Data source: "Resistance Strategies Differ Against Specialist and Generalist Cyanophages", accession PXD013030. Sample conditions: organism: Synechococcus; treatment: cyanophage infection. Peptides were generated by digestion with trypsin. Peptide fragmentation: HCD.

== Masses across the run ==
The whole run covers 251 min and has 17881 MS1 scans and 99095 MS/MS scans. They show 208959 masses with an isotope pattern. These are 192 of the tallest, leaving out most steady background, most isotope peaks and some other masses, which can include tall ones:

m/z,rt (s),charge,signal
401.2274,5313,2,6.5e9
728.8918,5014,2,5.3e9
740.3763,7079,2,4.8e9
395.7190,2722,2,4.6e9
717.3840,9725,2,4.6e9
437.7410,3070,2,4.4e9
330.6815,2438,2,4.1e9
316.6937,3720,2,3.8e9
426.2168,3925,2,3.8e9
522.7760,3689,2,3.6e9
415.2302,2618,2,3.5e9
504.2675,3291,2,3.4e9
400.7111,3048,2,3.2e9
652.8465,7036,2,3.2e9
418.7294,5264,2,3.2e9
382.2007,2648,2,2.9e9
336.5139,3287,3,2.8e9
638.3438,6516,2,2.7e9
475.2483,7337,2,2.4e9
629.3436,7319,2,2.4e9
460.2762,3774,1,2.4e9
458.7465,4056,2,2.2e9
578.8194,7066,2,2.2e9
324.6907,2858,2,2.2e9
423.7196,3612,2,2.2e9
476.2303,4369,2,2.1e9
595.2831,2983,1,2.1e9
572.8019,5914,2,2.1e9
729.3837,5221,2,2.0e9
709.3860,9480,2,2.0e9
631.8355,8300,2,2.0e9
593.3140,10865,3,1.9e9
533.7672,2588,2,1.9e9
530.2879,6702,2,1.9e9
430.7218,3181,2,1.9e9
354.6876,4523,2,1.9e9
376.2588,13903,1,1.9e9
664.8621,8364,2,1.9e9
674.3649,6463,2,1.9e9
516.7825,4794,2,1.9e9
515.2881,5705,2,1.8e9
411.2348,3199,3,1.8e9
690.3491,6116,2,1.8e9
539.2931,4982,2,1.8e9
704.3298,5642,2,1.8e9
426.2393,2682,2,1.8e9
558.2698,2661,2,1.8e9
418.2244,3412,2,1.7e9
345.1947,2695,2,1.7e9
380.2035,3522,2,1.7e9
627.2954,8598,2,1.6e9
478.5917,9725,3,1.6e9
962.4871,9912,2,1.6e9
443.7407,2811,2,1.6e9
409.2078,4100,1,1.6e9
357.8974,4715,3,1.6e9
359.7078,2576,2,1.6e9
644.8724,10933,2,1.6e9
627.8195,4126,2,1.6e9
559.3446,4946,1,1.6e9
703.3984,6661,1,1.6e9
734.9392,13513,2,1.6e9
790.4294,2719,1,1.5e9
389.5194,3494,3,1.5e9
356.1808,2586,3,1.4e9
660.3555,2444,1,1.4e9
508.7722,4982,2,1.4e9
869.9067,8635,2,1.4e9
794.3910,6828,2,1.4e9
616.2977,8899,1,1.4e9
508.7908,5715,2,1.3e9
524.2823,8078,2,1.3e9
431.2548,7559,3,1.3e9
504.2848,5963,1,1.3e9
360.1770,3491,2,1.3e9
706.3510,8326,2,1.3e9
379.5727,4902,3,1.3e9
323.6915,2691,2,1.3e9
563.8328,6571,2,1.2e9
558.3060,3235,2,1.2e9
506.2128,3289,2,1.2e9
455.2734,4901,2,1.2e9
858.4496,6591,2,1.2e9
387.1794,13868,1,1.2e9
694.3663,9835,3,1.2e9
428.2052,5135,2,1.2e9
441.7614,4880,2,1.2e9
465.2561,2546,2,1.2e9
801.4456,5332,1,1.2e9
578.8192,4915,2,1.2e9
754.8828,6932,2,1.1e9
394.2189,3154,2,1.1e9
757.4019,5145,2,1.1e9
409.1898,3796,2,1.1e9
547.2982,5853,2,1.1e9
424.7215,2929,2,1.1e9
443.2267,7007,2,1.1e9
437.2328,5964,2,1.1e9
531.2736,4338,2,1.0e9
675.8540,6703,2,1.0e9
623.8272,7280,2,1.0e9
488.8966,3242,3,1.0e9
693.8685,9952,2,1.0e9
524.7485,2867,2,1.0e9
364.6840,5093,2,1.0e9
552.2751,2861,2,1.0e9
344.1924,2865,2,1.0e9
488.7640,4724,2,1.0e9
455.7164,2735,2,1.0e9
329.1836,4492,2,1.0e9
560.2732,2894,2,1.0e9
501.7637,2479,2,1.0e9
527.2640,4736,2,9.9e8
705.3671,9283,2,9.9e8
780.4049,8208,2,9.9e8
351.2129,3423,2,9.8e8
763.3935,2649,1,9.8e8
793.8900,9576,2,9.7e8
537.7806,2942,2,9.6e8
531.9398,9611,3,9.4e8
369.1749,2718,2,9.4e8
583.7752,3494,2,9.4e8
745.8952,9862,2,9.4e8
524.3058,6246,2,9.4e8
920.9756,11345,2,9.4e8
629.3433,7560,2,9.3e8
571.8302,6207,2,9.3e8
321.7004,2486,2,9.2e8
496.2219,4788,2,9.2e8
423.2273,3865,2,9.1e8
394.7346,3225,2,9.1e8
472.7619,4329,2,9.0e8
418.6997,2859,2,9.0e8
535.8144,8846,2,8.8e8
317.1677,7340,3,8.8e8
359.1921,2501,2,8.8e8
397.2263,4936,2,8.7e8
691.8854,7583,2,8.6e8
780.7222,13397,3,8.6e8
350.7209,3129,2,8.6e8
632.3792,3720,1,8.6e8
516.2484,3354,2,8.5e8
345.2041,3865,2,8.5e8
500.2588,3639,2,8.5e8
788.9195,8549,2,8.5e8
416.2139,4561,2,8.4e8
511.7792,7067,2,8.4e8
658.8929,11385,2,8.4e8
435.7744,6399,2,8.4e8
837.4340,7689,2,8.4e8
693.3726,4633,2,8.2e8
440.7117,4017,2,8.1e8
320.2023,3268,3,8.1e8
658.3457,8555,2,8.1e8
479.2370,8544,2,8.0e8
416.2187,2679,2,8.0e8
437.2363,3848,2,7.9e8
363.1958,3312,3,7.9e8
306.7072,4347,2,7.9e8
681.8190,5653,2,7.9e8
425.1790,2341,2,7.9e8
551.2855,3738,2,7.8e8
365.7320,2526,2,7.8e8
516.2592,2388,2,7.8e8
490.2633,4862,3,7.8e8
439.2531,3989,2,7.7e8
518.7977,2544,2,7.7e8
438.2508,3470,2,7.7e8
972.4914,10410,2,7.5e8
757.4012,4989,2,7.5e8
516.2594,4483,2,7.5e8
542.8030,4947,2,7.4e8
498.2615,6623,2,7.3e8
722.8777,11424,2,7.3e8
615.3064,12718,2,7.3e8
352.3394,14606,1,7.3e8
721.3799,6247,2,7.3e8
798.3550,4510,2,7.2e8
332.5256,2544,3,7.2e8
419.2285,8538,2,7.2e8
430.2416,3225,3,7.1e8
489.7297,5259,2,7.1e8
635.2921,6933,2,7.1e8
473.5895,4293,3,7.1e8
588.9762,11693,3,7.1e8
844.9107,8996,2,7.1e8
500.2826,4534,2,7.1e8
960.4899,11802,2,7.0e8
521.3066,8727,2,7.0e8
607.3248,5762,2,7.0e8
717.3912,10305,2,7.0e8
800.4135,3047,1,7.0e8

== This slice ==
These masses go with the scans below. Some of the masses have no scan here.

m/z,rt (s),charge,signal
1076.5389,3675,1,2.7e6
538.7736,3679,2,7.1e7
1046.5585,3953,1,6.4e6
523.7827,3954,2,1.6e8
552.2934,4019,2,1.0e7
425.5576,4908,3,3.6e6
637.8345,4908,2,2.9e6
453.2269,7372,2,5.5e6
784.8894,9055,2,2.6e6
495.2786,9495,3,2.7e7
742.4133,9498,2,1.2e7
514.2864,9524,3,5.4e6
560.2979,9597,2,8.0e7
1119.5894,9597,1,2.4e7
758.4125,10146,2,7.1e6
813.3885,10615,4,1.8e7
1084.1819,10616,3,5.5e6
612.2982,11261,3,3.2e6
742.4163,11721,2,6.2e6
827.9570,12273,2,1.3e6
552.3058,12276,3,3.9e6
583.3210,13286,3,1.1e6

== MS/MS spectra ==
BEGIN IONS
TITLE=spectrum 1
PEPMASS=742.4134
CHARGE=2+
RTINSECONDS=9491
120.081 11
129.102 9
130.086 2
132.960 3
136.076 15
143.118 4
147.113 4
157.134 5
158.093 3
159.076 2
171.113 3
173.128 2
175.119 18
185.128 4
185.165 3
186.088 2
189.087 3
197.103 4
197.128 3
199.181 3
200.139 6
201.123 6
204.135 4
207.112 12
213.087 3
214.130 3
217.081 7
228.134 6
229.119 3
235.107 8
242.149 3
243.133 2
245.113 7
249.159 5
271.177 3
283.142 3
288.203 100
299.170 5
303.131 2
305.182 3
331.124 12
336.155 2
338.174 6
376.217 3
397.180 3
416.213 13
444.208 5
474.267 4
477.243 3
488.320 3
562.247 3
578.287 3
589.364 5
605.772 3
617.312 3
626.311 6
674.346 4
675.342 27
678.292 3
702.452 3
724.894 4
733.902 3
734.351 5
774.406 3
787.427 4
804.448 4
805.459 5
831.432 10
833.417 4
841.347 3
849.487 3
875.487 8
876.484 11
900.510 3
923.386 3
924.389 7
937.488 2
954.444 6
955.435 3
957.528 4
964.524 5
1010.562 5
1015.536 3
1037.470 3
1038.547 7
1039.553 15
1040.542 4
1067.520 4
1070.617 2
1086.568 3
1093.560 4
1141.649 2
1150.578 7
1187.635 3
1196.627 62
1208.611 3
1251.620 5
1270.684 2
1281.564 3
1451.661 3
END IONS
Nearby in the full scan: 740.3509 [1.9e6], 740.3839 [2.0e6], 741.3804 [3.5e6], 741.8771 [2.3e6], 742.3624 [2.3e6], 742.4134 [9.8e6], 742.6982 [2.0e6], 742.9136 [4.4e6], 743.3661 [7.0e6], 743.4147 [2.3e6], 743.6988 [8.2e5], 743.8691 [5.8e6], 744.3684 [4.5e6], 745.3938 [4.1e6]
Best hit: GREALGLLAEADLR [99%]
Peak annotations:
288.203,y2
1196.627,b12
175.119,y1
1010.562,b10
957.528,y9
474.267,y4
197.103,b2-17
674.346,y6
787.427,y7
900.510,y8
271.177,y2-17
242.149,ALG internal
158.093,y1-17
397.180,b4-17
733.902,precursor-17^2+
214.130,b2
1141.649,y11
1070.617,y10
Likely co-fragmented peptide: SENLYASIDLAASK [z=2] - y1 147.113, b2 217.081, y3 305.182, b3 331.124, y4 376.217, b4 444.208, y8 804.448, y9 875.487, y10 1038.547

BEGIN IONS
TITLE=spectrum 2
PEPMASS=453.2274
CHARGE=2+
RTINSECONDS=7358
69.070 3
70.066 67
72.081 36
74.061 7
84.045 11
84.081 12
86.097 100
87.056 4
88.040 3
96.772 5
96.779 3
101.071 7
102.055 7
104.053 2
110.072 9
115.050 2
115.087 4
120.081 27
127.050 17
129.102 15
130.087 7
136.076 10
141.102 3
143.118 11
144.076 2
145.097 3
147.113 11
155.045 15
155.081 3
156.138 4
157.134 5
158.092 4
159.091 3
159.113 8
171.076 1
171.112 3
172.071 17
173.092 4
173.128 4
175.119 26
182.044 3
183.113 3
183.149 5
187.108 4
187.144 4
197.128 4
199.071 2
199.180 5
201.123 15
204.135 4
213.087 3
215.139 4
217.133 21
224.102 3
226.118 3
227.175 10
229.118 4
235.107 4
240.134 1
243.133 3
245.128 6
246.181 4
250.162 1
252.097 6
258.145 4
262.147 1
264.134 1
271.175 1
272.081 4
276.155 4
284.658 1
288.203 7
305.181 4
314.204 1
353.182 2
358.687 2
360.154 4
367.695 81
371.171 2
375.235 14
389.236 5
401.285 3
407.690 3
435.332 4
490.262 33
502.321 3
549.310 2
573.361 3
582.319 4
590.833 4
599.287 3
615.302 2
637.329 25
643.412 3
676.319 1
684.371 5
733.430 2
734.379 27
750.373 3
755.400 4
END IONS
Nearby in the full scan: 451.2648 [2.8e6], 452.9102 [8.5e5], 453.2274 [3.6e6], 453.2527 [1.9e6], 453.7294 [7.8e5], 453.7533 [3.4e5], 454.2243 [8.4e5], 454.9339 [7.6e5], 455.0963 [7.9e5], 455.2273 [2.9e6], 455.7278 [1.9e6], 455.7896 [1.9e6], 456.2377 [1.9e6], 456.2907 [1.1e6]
Best hit: GNPFDSLR [99%]
Peak annotations:
86.097,L/I immonium
367.695,y6^2+
70.066,P immonium
490.262,y4
734.379,y6
120.081,F immonium
175.119,y1
637.329,y5
217.133,PF-28 internal
172.071,b2
201.123,SL internal
155.045,b2-17
375.235,y3
288.203,y2
245.128,PF internal
252.097,b3-17
158.092,y1-17
173.128,SL-28 internal
87.056,N immonium
360.154,PFD internal
88.040,D immonium
183.113,SL-18 internal
358.687,y6-18^2+
144.076,a2
271.175,y2-17

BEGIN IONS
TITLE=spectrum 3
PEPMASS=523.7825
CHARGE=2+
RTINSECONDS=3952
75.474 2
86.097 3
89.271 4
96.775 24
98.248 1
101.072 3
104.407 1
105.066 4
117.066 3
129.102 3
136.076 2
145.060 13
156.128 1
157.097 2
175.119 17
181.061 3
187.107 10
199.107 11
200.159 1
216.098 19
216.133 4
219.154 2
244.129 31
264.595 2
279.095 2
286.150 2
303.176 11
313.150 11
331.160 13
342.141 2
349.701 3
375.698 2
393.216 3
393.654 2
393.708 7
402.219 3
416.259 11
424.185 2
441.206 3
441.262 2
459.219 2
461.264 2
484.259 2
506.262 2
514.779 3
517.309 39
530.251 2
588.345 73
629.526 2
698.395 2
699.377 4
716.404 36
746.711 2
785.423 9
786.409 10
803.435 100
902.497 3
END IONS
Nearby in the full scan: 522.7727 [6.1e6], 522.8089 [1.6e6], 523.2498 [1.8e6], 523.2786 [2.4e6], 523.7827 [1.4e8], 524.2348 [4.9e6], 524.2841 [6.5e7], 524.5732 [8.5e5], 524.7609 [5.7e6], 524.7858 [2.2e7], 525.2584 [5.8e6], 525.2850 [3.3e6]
Best hit: SGVSQATLQR [99%]
Peak annotations:
803.435,y7
588.345,y5
517.309,y4
716.404,y6
244.129,b3
216.098,SQ internal
175.119,y1
145.060,b2
331.160,b4
313.150,b4-18
303.176,y2
416.259,y3
187.107,VS internal
786.409,y7-17
785.423,y7-18
393.708,y7-17^2+
699.377,y6-17
216.133,a3
402.219,y7^2+
86.097,L/I immonium
129.102,GV-28 internal
514.779,precursor-18^2+
101.072,Q immonium
117.066,a2
393.216,y7-18^2+
349.701,y6-18^2+
441.206,b5-18
902.497,y8
286.150,y2-17
459.219,b5
157.097,GV internal
698.395,y6-18
530.251,b6

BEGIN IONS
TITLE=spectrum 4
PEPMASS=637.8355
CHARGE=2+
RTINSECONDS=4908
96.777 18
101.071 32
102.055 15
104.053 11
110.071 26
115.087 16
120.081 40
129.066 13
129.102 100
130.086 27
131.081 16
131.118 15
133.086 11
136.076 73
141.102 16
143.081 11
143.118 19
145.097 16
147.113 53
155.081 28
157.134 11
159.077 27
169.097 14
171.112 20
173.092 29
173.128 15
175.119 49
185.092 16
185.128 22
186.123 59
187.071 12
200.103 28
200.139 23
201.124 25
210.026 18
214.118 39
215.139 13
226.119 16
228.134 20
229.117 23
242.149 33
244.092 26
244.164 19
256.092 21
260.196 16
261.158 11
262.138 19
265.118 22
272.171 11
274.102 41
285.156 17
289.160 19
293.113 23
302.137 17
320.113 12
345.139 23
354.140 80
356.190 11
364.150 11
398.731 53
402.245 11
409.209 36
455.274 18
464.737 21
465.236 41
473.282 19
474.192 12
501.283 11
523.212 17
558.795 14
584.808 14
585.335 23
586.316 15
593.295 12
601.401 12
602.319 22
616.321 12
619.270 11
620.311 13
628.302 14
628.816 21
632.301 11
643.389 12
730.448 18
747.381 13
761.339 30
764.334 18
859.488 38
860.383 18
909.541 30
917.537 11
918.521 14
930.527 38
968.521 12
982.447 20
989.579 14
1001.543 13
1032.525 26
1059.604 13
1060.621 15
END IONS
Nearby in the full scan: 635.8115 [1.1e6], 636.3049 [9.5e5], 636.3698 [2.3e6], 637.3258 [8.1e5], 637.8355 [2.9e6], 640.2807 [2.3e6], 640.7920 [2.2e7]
Best hit: ASDAAEEVNKLK [99%]
Peak annotations:
129.102,y1-18
147.113,y1
274.102,b3
930.527,y8
859.488,y7
159.077,b2
130.086,y1-17
345.139,b4
602.319,y11^2+
256.092,b3-18
628.816,precursor-18^2+
730.448,y6
131.081,a2
260.196,y2
102.055,E immonium
558.795,y10^2+
1001.543,y9
601.401,y5
501.283,y9^2+

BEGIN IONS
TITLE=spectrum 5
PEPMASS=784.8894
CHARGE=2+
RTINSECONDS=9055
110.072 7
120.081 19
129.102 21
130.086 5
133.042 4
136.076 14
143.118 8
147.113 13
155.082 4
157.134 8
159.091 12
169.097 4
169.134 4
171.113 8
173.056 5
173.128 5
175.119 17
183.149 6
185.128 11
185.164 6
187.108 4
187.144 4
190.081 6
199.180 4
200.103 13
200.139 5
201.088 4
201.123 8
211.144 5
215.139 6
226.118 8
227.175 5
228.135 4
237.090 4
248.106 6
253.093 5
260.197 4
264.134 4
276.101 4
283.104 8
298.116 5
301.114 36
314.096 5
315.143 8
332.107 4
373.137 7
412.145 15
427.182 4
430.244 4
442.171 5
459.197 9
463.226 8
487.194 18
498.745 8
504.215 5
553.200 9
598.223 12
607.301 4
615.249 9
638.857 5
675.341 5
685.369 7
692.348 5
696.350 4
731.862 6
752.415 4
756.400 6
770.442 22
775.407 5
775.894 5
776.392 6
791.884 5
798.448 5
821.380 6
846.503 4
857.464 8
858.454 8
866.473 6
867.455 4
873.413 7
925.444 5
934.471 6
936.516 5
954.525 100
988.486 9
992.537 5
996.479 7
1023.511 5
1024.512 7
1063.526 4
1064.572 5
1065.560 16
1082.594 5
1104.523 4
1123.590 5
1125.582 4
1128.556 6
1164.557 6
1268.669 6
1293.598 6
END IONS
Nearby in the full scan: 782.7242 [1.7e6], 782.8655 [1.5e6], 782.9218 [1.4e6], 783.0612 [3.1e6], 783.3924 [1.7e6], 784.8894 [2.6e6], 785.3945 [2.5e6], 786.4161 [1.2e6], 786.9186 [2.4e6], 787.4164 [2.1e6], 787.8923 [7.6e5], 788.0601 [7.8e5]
Best hit: N[Deamidated]GQWQPSPGNELLK [98%]
Peak annotations:
954.525,y9
301.114,b3
770.442,y7
129.102,y1-18
487.194,b4
1065.560,y10-17
147.113,y1
598.223,b5-17
159.091,W immonium
615.249,b5
459.197,a4
283.104,b3-18
857.464,y8
1268.669,y11
936.516,y9-18
130.086,y1-17
173.056,b2
1082.594,y10
1064.572,y10-18
260.197,y2

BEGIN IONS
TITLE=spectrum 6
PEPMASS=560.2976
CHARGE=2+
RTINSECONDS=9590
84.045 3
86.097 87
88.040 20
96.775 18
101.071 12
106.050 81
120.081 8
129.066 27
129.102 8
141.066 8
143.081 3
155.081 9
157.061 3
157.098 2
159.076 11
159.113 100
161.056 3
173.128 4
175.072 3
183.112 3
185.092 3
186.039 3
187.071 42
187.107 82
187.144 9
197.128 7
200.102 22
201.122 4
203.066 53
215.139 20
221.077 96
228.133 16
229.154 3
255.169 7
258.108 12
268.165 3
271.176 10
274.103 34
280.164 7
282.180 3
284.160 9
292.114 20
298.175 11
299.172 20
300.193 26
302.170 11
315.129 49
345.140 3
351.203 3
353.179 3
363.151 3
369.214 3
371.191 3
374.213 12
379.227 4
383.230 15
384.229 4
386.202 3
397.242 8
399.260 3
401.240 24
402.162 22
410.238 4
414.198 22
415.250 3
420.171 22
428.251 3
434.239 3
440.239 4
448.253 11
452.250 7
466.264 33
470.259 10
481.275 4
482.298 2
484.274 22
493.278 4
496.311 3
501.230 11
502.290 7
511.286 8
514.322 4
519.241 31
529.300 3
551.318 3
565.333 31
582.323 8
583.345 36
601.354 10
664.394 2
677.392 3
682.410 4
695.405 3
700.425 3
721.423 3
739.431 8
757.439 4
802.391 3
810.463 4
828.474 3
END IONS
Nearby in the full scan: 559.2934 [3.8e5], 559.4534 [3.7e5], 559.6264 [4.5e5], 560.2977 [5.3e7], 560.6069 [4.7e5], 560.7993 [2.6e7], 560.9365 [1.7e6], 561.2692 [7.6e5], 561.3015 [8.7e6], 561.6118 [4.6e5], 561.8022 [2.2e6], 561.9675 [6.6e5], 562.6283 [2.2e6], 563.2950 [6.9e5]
Best hit: SVITTVVGAADS [99%]
Peak annotations:
159.113,a2
221.077,y2
86.097,L/I immonium
187.107,b2
106.050,y1
203.066,y2-18
315.129,GAAD internal
187.071,AD internal
583.345,b6-18
274.103,y3-18
519.241,y6
129.066,GA internal
300.193,b3
401.240,b4
402.162,y5-18
200.102,GAA internal
420.171,y5
484.274,b5-18
299.172,VGAA internal
88.040,y1-18
292.114,y3
215.139,IT internal
228.133,VGA internal
383.230,b4-18
258.108,AAD internal
101.071,GA-28 internal
159.076,AD-28 internal
501.230,y6-18
302.170,TTV internal
601.354,b6
284.160,TTV-18 internal
187.144,IT-28 internal
739.431,b8-18
129.102,VG-28 internal
197.128,IT-18 internal
502.290,b5
810.463,b9-18
201.122,TV internal
757.439,b8
682.410,b7-18
173.128,TV-28 internal
700.425,b7
183.112,TV-18 internal
345.140,y4-18
802.391,y9-18
363.151,y4
282.180,b3-18
828.474,b9
143.081,AA internal
157.098,VG internal

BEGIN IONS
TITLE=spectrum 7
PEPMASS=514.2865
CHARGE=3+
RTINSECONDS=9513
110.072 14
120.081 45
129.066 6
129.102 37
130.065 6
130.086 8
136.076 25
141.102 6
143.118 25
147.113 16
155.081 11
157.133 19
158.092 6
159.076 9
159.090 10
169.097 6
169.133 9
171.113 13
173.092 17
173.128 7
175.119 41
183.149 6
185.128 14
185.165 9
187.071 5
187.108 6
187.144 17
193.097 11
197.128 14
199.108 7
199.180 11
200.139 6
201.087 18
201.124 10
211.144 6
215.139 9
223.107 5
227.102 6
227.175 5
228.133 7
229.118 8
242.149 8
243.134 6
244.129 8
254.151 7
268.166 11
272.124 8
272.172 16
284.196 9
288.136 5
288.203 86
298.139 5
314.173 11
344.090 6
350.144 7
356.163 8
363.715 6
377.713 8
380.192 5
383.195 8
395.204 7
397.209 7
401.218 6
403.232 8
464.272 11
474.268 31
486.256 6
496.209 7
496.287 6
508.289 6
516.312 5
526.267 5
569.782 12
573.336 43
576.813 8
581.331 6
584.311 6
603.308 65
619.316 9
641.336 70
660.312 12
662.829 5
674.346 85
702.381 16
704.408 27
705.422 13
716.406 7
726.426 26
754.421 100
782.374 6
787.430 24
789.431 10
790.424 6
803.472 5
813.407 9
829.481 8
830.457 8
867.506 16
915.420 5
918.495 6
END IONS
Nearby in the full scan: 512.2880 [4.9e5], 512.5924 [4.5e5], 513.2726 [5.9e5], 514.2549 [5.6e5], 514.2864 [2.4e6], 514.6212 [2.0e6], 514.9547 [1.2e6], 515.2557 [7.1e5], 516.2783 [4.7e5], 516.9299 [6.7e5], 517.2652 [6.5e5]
Best hit: [Carbamidomethyl]-GREALGLLAEADLR [25%]; or GRE[Carbamidomethyl]ALGLLAEADLR [25%]; or none of these [50%]
The fragments leave the site open.
Peak annotations, assuming the first:
754.421,b7
288.203,y2
674.346,y6
641.336,b6
603.308,y5
175.119,y1
474.268,y4
726.426,a7
787.430,y7
867.506,b8
314.173,EAL internal
284.196,LGL internal
403.232,y3
242.149,ALG internal
272.124,AEA internal
377.713,b7^2+
158.092,y1-17
584.311,b5

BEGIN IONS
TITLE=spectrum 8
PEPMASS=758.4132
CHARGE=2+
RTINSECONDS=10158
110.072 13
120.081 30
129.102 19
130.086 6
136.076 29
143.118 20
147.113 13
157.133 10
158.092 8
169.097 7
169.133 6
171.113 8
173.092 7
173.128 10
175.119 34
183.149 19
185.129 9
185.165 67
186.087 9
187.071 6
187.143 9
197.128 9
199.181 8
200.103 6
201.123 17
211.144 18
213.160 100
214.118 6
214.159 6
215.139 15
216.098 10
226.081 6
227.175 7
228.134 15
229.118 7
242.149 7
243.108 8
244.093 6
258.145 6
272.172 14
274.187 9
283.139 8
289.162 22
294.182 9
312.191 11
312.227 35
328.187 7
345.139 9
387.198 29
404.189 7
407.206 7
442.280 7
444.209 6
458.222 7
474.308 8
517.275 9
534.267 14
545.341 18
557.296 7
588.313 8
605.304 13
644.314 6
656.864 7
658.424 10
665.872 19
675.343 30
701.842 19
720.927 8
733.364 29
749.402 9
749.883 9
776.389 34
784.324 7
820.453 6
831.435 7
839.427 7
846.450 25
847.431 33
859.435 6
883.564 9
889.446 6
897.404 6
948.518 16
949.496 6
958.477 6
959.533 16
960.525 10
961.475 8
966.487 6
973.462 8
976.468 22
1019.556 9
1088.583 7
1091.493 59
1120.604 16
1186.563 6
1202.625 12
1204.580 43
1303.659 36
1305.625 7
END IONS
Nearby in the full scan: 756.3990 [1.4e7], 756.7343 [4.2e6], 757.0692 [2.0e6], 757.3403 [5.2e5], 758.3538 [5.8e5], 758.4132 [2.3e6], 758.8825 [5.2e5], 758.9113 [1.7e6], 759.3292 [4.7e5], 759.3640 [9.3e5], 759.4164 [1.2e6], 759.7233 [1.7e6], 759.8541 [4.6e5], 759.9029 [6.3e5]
Best hit: IVTNELIQAFPDR [99%]
Peak annotations:
213.160,b2
185.165,a2
1303.659,y11
175.119,y1
120.081,F immonium
733.364,y6
387.198,y3
846.450,y7
959.533,y8
534.267,y4
605.304,y5
1202.625,y10
345.139,TNE internal
749.402,precursor-18^2+
158.092,y1-17
458.222,TNEL internal
1088.583,y9
557.296,b5
444.209,VTNE internal

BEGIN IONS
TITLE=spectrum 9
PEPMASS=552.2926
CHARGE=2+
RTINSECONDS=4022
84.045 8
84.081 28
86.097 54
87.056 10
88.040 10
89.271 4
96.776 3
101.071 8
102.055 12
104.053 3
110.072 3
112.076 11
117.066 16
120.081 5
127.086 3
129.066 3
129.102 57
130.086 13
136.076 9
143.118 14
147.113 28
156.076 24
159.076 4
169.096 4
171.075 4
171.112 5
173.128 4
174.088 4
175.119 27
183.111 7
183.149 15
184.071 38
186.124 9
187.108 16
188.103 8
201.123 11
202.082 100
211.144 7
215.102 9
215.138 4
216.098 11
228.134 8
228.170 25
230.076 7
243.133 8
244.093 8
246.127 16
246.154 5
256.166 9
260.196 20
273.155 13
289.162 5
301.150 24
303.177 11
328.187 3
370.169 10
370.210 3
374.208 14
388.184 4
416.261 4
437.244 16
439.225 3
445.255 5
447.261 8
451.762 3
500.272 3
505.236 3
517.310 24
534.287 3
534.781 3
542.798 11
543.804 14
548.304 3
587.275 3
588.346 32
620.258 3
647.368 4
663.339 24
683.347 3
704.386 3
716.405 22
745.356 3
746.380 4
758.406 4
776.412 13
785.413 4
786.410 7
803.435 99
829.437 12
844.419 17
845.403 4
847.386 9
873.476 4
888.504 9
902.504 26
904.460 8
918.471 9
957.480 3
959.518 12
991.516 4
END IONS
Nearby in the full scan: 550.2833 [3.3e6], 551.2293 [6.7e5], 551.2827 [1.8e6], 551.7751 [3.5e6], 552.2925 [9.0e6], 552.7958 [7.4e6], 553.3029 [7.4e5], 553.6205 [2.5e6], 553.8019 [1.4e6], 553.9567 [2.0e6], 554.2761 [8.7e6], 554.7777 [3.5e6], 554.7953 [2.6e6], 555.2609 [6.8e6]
Against scan 3, this peptide measures about 57.02 Da heavier. Recurring here: that scan's y1, y2, y3, y4, y5, y6, y7 and y8. Moved by the same mass: scan 3's b2 to 202.082, b3 to 301.150, b4 to 388.184, b6 to 587.275.
Best hit: [Carbamidomethyl]-SGVSQATLQR [90%]
Peak annotations:
202.082,b2
803.435,y7
86.097,L/I immonium
184.071,b2-18
588.346,y5
175.119,y1
902.504,y8
301.150,b3
517.310,y4
716.405,y6
117.066,a1
187.108,VS internal
273.155,a3
959.518,y9
216.098,SQ internal
303.177,y2
370.169,b4-18
188.103,SQ-28 internal
101.071,Q immonium
84.045,Q-17 immonium
786.410,y7-17
416.261,y3
388.184,b4
169.096,VS-18 internal
174.088,a2
215.138,TL internal
587.275,b6

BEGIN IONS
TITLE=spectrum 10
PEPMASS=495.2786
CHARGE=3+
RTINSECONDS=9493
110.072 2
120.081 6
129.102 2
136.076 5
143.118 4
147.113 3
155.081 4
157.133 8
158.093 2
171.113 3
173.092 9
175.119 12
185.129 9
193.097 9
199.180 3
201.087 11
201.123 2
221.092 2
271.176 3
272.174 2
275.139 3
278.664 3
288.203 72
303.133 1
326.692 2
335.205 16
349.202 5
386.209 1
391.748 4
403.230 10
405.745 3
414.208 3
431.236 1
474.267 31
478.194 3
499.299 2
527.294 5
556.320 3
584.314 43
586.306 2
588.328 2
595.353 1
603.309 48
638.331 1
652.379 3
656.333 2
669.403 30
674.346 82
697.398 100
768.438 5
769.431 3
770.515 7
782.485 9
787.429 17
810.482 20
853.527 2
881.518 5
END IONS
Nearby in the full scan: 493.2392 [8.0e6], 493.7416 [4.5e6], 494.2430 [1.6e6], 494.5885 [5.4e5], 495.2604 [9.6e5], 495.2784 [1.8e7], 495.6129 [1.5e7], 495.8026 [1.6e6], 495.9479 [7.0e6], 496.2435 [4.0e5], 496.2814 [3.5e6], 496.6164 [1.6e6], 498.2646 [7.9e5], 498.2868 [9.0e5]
Same neutral mass as scan 1, at another charge and at about the same time. Shared peaks include that scan's y1, y2, y4, y6 and y7.
Best hit: GREALGLLAEADLR [99%]
Peak annotations:
697.398,b7
674.346,y6
288.203,y2
603.309,y5
584.314,b6
474.267,y4
669.403,a7
810.482,b8
787.429,y7
175.119,y1
201.087,EA internal
403.230,y3
185.129,AL internal
782.485,a8
173.092,EA-28 internal
157.133,AL-28 internal
881.518,b9
349.202,b7^2+
527.294,b5
143.118,LG-28 internal
414.208,b4
271.176,y2-17
171.113,LG internal
405.745,b8^2+
556.320,a6
499.299,a5
853.527,a9
158.093,y1-17
656.333,y6-18

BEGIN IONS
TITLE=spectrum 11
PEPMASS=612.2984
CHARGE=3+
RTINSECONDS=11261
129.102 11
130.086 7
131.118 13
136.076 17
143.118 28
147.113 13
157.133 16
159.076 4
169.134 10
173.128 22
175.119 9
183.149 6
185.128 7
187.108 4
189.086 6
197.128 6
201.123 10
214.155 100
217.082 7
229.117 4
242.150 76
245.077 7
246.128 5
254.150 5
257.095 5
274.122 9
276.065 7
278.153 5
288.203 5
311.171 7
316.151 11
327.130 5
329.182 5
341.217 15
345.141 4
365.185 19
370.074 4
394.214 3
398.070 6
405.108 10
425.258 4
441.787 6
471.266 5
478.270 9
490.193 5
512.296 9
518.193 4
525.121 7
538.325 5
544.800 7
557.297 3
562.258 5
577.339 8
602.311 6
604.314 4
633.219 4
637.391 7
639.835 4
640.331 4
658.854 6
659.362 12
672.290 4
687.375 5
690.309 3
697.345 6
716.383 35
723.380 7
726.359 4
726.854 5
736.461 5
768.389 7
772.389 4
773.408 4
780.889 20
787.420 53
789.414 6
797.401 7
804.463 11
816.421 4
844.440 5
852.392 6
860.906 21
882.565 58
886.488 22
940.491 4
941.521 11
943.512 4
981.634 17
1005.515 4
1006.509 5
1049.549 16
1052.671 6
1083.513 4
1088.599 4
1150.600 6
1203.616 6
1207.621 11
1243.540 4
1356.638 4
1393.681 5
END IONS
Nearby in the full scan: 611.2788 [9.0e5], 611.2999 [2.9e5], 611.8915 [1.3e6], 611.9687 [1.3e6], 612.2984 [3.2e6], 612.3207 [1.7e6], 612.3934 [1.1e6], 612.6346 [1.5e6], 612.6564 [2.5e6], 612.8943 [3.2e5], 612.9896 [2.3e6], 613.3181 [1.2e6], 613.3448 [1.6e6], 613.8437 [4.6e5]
Best hit: IC[Carbamidomethyl]DELDFHNIVISMK with an M+1 precursor [99%]
Peak annotations:
860.906,y14^2+
780.889,y13^2+
365.185,y3
147.113,y1
804.463,y7
129.102,y1-18
941.521,y8
274.122,b2
478.270,y4
577.339,y5
723.380,y12^2+
544.800,y9^2+
130.086,y1-17
602.311,y10^2+
658.854,y11^2+
852.392,y14-17^2+
1203.616,y10
278.153,y2
490.193,a4
246.128,a2
471.266,y8^2+
1088.599,y9
726.359,b12-18^2+
518.193,b4
1356.638,b11

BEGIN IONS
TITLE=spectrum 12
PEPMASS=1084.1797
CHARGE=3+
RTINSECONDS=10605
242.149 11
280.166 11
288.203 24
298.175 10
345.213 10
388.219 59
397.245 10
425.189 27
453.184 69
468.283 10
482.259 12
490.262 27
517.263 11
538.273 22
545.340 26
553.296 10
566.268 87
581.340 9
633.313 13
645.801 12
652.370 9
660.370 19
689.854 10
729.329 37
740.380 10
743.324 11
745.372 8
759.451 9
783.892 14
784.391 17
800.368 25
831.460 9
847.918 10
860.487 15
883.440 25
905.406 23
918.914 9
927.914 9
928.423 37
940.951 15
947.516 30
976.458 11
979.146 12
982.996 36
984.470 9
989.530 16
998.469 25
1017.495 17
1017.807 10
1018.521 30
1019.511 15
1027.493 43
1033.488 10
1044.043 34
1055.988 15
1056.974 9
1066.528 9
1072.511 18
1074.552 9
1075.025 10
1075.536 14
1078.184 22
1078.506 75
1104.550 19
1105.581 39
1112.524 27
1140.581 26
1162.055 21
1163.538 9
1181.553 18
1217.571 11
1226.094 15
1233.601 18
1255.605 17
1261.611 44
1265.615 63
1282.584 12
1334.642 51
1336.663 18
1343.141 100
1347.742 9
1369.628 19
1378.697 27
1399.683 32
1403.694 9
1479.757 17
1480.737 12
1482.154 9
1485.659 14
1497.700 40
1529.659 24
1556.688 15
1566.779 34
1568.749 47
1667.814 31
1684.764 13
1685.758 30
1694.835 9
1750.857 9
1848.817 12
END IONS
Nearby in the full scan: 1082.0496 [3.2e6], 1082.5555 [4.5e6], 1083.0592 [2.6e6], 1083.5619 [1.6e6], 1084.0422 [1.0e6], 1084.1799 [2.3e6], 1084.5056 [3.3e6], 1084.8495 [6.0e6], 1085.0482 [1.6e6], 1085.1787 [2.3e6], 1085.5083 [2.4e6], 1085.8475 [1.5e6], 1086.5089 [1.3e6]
Best hit: SNNHIYAQVIDDDAQSTLC[Carbamidomethyl]SASTVDKELR [99%]
Peak annotations:
1343.141,y24^2+
566.268,b5
1078.506,precursor-17^3+
453.184,b4
1265.615,y11
1261.611,y23^2+
1027.493,b9
1105.581,y10
729.329,b6
928.423,b8
1566.779,y14
1399.683,y25^2+
947.516,y8
1112.524,y20^2+
1378.697,y12
425.189,a4
1140.581,b10
545.340,y4
998.469,y18^2+
883.440,y16^2+
800.368,b7
288.203,y2
538.273,a5
1078.184,precursor-18^3+
1162.055,y21^2+
660.370,y5
1479.757,y13
1255.605,b11
784.391,y14^2+ iso1
940.951,y17^2+
860.487,y7
1556.688,b14
1055.988,y19^2+
1226.094,y22^2+
1485.659,b13
783.892,y14^2+
1684.764,b15
633.313,y11^2+
979.146,y26^3+
1217.571,y22-17^2+
743.324,b13^2+
740.380,y13^2+
847.918,y15^2+
689.854,y12^2+
553.296,y10^2+
1482.154,b27^2+
1694.835,y15
927.914,b17-18^2+
984.470,b18-18^2+

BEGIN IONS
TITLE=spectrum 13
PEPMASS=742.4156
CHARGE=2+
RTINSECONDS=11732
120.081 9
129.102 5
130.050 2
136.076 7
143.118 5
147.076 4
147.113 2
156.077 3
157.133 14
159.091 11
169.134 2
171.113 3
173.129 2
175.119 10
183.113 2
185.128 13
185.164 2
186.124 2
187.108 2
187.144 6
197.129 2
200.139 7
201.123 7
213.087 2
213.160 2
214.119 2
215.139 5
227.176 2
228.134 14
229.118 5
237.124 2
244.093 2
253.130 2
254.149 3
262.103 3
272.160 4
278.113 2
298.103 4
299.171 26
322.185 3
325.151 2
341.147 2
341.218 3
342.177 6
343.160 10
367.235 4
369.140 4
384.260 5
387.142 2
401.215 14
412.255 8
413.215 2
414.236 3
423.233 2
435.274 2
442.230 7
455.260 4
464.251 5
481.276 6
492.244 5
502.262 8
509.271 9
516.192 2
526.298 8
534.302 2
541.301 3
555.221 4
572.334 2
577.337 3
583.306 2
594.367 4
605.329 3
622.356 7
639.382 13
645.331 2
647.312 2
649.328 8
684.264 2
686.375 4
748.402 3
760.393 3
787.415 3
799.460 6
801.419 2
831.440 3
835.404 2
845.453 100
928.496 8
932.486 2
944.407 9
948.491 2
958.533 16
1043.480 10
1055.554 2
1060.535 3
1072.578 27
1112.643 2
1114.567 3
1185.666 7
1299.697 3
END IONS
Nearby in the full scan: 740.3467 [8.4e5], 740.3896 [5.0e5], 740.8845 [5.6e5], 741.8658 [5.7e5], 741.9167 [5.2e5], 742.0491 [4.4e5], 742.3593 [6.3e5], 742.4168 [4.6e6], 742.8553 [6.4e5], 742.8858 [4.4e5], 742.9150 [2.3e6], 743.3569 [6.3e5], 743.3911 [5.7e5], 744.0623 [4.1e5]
Best hit: ALNLNLPVFTPER [99%]
Peak annotations:
845.453,y7
1072.578,y9
299.171,b3
958.533,y8
401.215,y3
228.134,LN internal
157.133,a2
185.128,b2
639.382,b6
175.119,y1
120.081,F immonium
509.271,b5-17
526.298,b5
412.255,b4
649.328,y5
502.262,y4
622.356,b6-17
1185.666,y10
200.139,LN-28 internal
342.177,NLN internal
384.260,a4
455.260,LNLN internal
341.218,LNL internal
748.402,y6
1299.697,y11
197.129,PV internal
169.134,PV-28 internal
1055.554,y9-17
423.233,y7^2+

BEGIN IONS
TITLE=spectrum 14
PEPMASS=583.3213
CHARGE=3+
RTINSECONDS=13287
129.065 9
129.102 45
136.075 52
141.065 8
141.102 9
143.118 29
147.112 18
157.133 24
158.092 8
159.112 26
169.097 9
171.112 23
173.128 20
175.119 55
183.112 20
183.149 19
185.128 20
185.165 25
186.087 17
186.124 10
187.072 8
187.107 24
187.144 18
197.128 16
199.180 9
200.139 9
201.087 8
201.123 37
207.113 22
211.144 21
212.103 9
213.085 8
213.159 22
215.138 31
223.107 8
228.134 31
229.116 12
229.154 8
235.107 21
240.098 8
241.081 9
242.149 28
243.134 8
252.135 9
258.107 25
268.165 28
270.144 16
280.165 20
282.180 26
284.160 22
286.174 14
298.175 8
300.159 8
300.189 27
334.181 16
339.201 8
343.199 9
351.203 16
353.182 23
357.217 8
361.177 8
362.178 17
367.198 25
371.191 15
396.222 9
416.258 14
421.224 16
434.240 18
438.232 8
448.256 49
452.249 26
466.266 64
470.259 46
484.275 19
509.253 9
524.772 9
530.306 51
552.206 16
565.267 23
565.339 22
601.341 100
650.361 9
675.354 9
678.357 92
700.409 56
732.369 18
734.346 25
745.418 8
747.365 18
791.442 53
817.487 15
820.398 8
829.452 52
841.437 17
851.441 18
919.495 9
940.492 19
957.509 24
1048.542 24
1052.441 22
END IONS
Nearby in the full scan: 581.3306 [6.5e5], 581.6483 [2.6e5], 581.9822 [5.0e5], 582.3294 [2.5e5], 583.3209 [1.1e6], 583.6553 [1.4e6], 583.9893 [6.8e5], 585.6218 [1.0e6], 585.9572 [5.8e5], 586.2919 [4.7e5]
Best hit: GLHAADLIQEVANAVAR [99%]
Peak annotations:
601.341,y6
678.357,b7
700.409,y7
175.119,y1
791.442,b8
829.452,y8
530.306,y5
470.259,y9-18^2+
143.118,a2
242.149,AVA internal
258.107,AAD internal
957.509,y9
1048.542,b10
171.112,b2
565.267,b6
353.182,IQE-18 internal
484.275,LIQE internal
940.492,y9-17
371.191,IQE internal
416.258,y4
524.772,b10^2+
919.495,b9
650.361,a7
396.222,b8^2+
158.092,y1-17

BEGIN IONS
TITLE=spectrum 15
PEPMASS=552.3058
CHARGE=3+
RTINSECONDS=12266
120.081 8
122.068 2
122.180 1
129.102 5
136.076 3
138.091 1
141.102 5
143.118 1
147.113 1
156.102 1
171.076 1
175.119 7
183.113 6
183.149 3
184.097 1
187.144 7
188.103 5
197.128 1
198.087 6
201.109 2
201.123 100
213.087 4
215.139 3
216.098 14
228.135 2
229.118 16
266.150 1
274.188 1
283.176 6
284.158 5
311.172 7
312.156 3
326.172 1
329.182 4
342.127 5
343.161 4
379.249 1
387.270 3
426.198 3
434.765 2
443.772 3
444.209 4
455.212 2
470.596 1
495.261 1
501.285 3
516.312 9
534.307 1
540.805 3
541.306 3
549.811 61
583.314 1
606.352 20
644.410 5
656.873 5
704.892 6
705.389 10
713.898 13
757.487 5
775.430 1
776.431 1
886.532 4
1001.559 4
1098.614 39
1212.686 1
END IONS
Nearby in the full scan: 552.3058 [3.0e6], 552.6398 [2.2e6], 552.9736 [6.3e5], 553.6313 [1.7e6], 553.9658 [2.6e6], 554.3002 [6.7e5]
Best hit: DLNTLPDELKELVR [99%]
Peak annotations:
201.123,a2
549.811,y9^2+
1098.614,y9
606.352,y10^2+
229.118,b2
216.098,NT internal
713.898,y12^2+
705.389,y12-17^2+
516.312,y4
175.119,y1
311.172,LNT-18 internal
187.144,TL-28 internal
198.087,NT-18 internal
704.892,y12-18^2+
188.103,NT-28 internal
644.410,y5
757.487,y6
656.873,y11^2+
342.127,PDE internal
886.532,y7
444.209,b4
1001.559,y8
213.087,PD internal
343.161,b3
329.182,LNT internal
426.198,b4-18
215.139,TL internal
501.285,y8^2+
541.306,y9-18^2+ iso1
387.270,y3
443.772,y7^2+
540.805,y9-18^2+
455.212,LPDE internal
434.765,y7-18^2+
228.135,LN internal
379.249,y6^2+
274.188,y2
197.128,TL-18 internal
326.172,LPD internal

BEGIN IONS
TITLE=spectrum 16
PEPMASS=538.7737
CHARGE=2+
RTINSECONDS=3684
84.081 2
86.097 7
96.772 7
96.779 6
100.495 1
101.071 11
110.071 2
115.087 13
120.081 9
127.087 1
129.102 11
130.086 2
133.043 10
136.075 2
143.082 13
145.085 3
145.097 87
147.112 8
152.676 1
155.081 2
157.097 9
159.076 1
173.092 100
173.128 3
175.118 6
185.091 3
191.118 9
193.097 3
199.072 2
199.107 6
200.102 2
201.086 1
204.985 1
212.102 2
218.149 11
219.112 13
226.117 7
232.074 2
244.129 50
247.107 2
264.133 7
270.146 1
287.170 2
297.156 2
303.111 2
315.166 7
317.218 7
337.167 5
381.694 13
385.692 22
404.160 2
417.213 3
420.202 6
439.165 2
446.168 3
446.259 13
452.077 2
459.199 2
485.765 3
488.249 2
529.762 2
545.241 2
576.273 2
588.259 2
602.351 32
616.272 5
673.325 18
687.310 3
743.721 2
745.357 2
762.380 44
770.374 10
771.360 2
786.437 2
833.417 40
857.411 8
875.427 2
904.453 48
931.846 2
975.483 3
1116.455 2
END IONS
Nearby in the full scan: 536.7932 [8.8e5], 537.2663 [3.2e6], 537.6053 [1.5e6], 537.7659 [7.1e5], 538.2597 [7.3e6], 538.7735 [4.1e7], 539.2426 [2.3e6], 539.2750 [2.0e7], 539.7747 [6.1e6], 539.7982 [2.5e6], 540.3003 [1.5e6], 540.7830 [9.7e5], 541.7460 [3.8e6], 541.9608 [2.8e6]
Best hit: TAAAC[Carbamidomethyl]GVEVAK [99%]
Peak annotations:
173.092,b2
145.097,a2
244.129,b3
904.453,y9
762.380,y7
833.417,y8
602.351,y6
143.082,AA internal
381.694,y7^2+
446.259,y4
115.087,AA-28 internal
129.102,y1-18
218.149,y2
133.043,C(cam) immonium
157.097,GV internal
147.112,y1
315.166,b4
317.218,y3
226.117,b3-18
446.168,C[Carbamidomethyl]GVE internal
975.483,y10
417.213,y8^2+
303.111,AAC[Carbamidomethyl] internal
488.249,y10^2+
232.074,AC[Carbamidomethyl] internal
84.081,K-17 immonium
297.156,b4-18
155.081,b2-18
130.086,y1-17
529.762,precursor-18^2+
745.357,y7-17
287.170,a4

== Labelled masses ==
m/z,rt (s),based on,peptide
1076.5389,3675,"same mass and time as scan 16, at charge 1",TAAAC[Carbamidomethyl]GVEVAK
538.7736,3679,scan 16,TAAAC[Carbamidomethyl]GVEVAK
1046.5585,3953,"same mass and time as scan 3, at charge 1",SGVSQATLQR
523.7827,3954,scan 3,SGVSQATLQR
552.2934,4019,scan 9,[Carbamidomethyl]-SGVSQATLQR
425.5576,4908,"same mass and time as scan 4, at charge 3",ASDAAEEVNKLK
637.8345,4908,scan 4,ASDAAEEVNKLK
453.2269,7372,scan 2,GNPFDSLR
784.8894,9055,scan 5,N[Deamidated]GQWQPSPGNELLK
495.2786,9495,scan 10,GREALGLLAEADLR
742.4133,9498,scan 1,GREALGLLAEADLR
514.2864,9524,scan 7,[Carbamidomethyl]-GREALGLLAEADLR (only a guess)
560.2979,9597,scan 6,SVITTVVGAADS
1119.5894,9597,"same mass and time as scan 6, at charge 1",SVITTVVGAADS
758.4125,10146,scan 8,IVTNELIQAFPDR
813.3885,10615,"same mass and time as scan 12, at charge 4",SNNHIYAQVIDDDAQSTLC[Carbamidomethyl]SASTVDKELR
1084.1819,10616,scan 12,SNNHIYAQVIDDDAQSTLC[Carbamidomethyl]SASTVDKELR
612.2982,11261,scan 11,IC[Carbamidomethyl]DELDFHNIVISMK with an M+1 precursor
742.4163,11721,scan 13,ALNLNLPVFTPER
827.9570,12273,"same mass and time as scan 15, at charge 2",DLNTLPDELKELVR
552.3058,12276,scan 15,DLNTLPDELKELVR
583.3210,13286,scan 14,GLHAADLIQEVANAVAR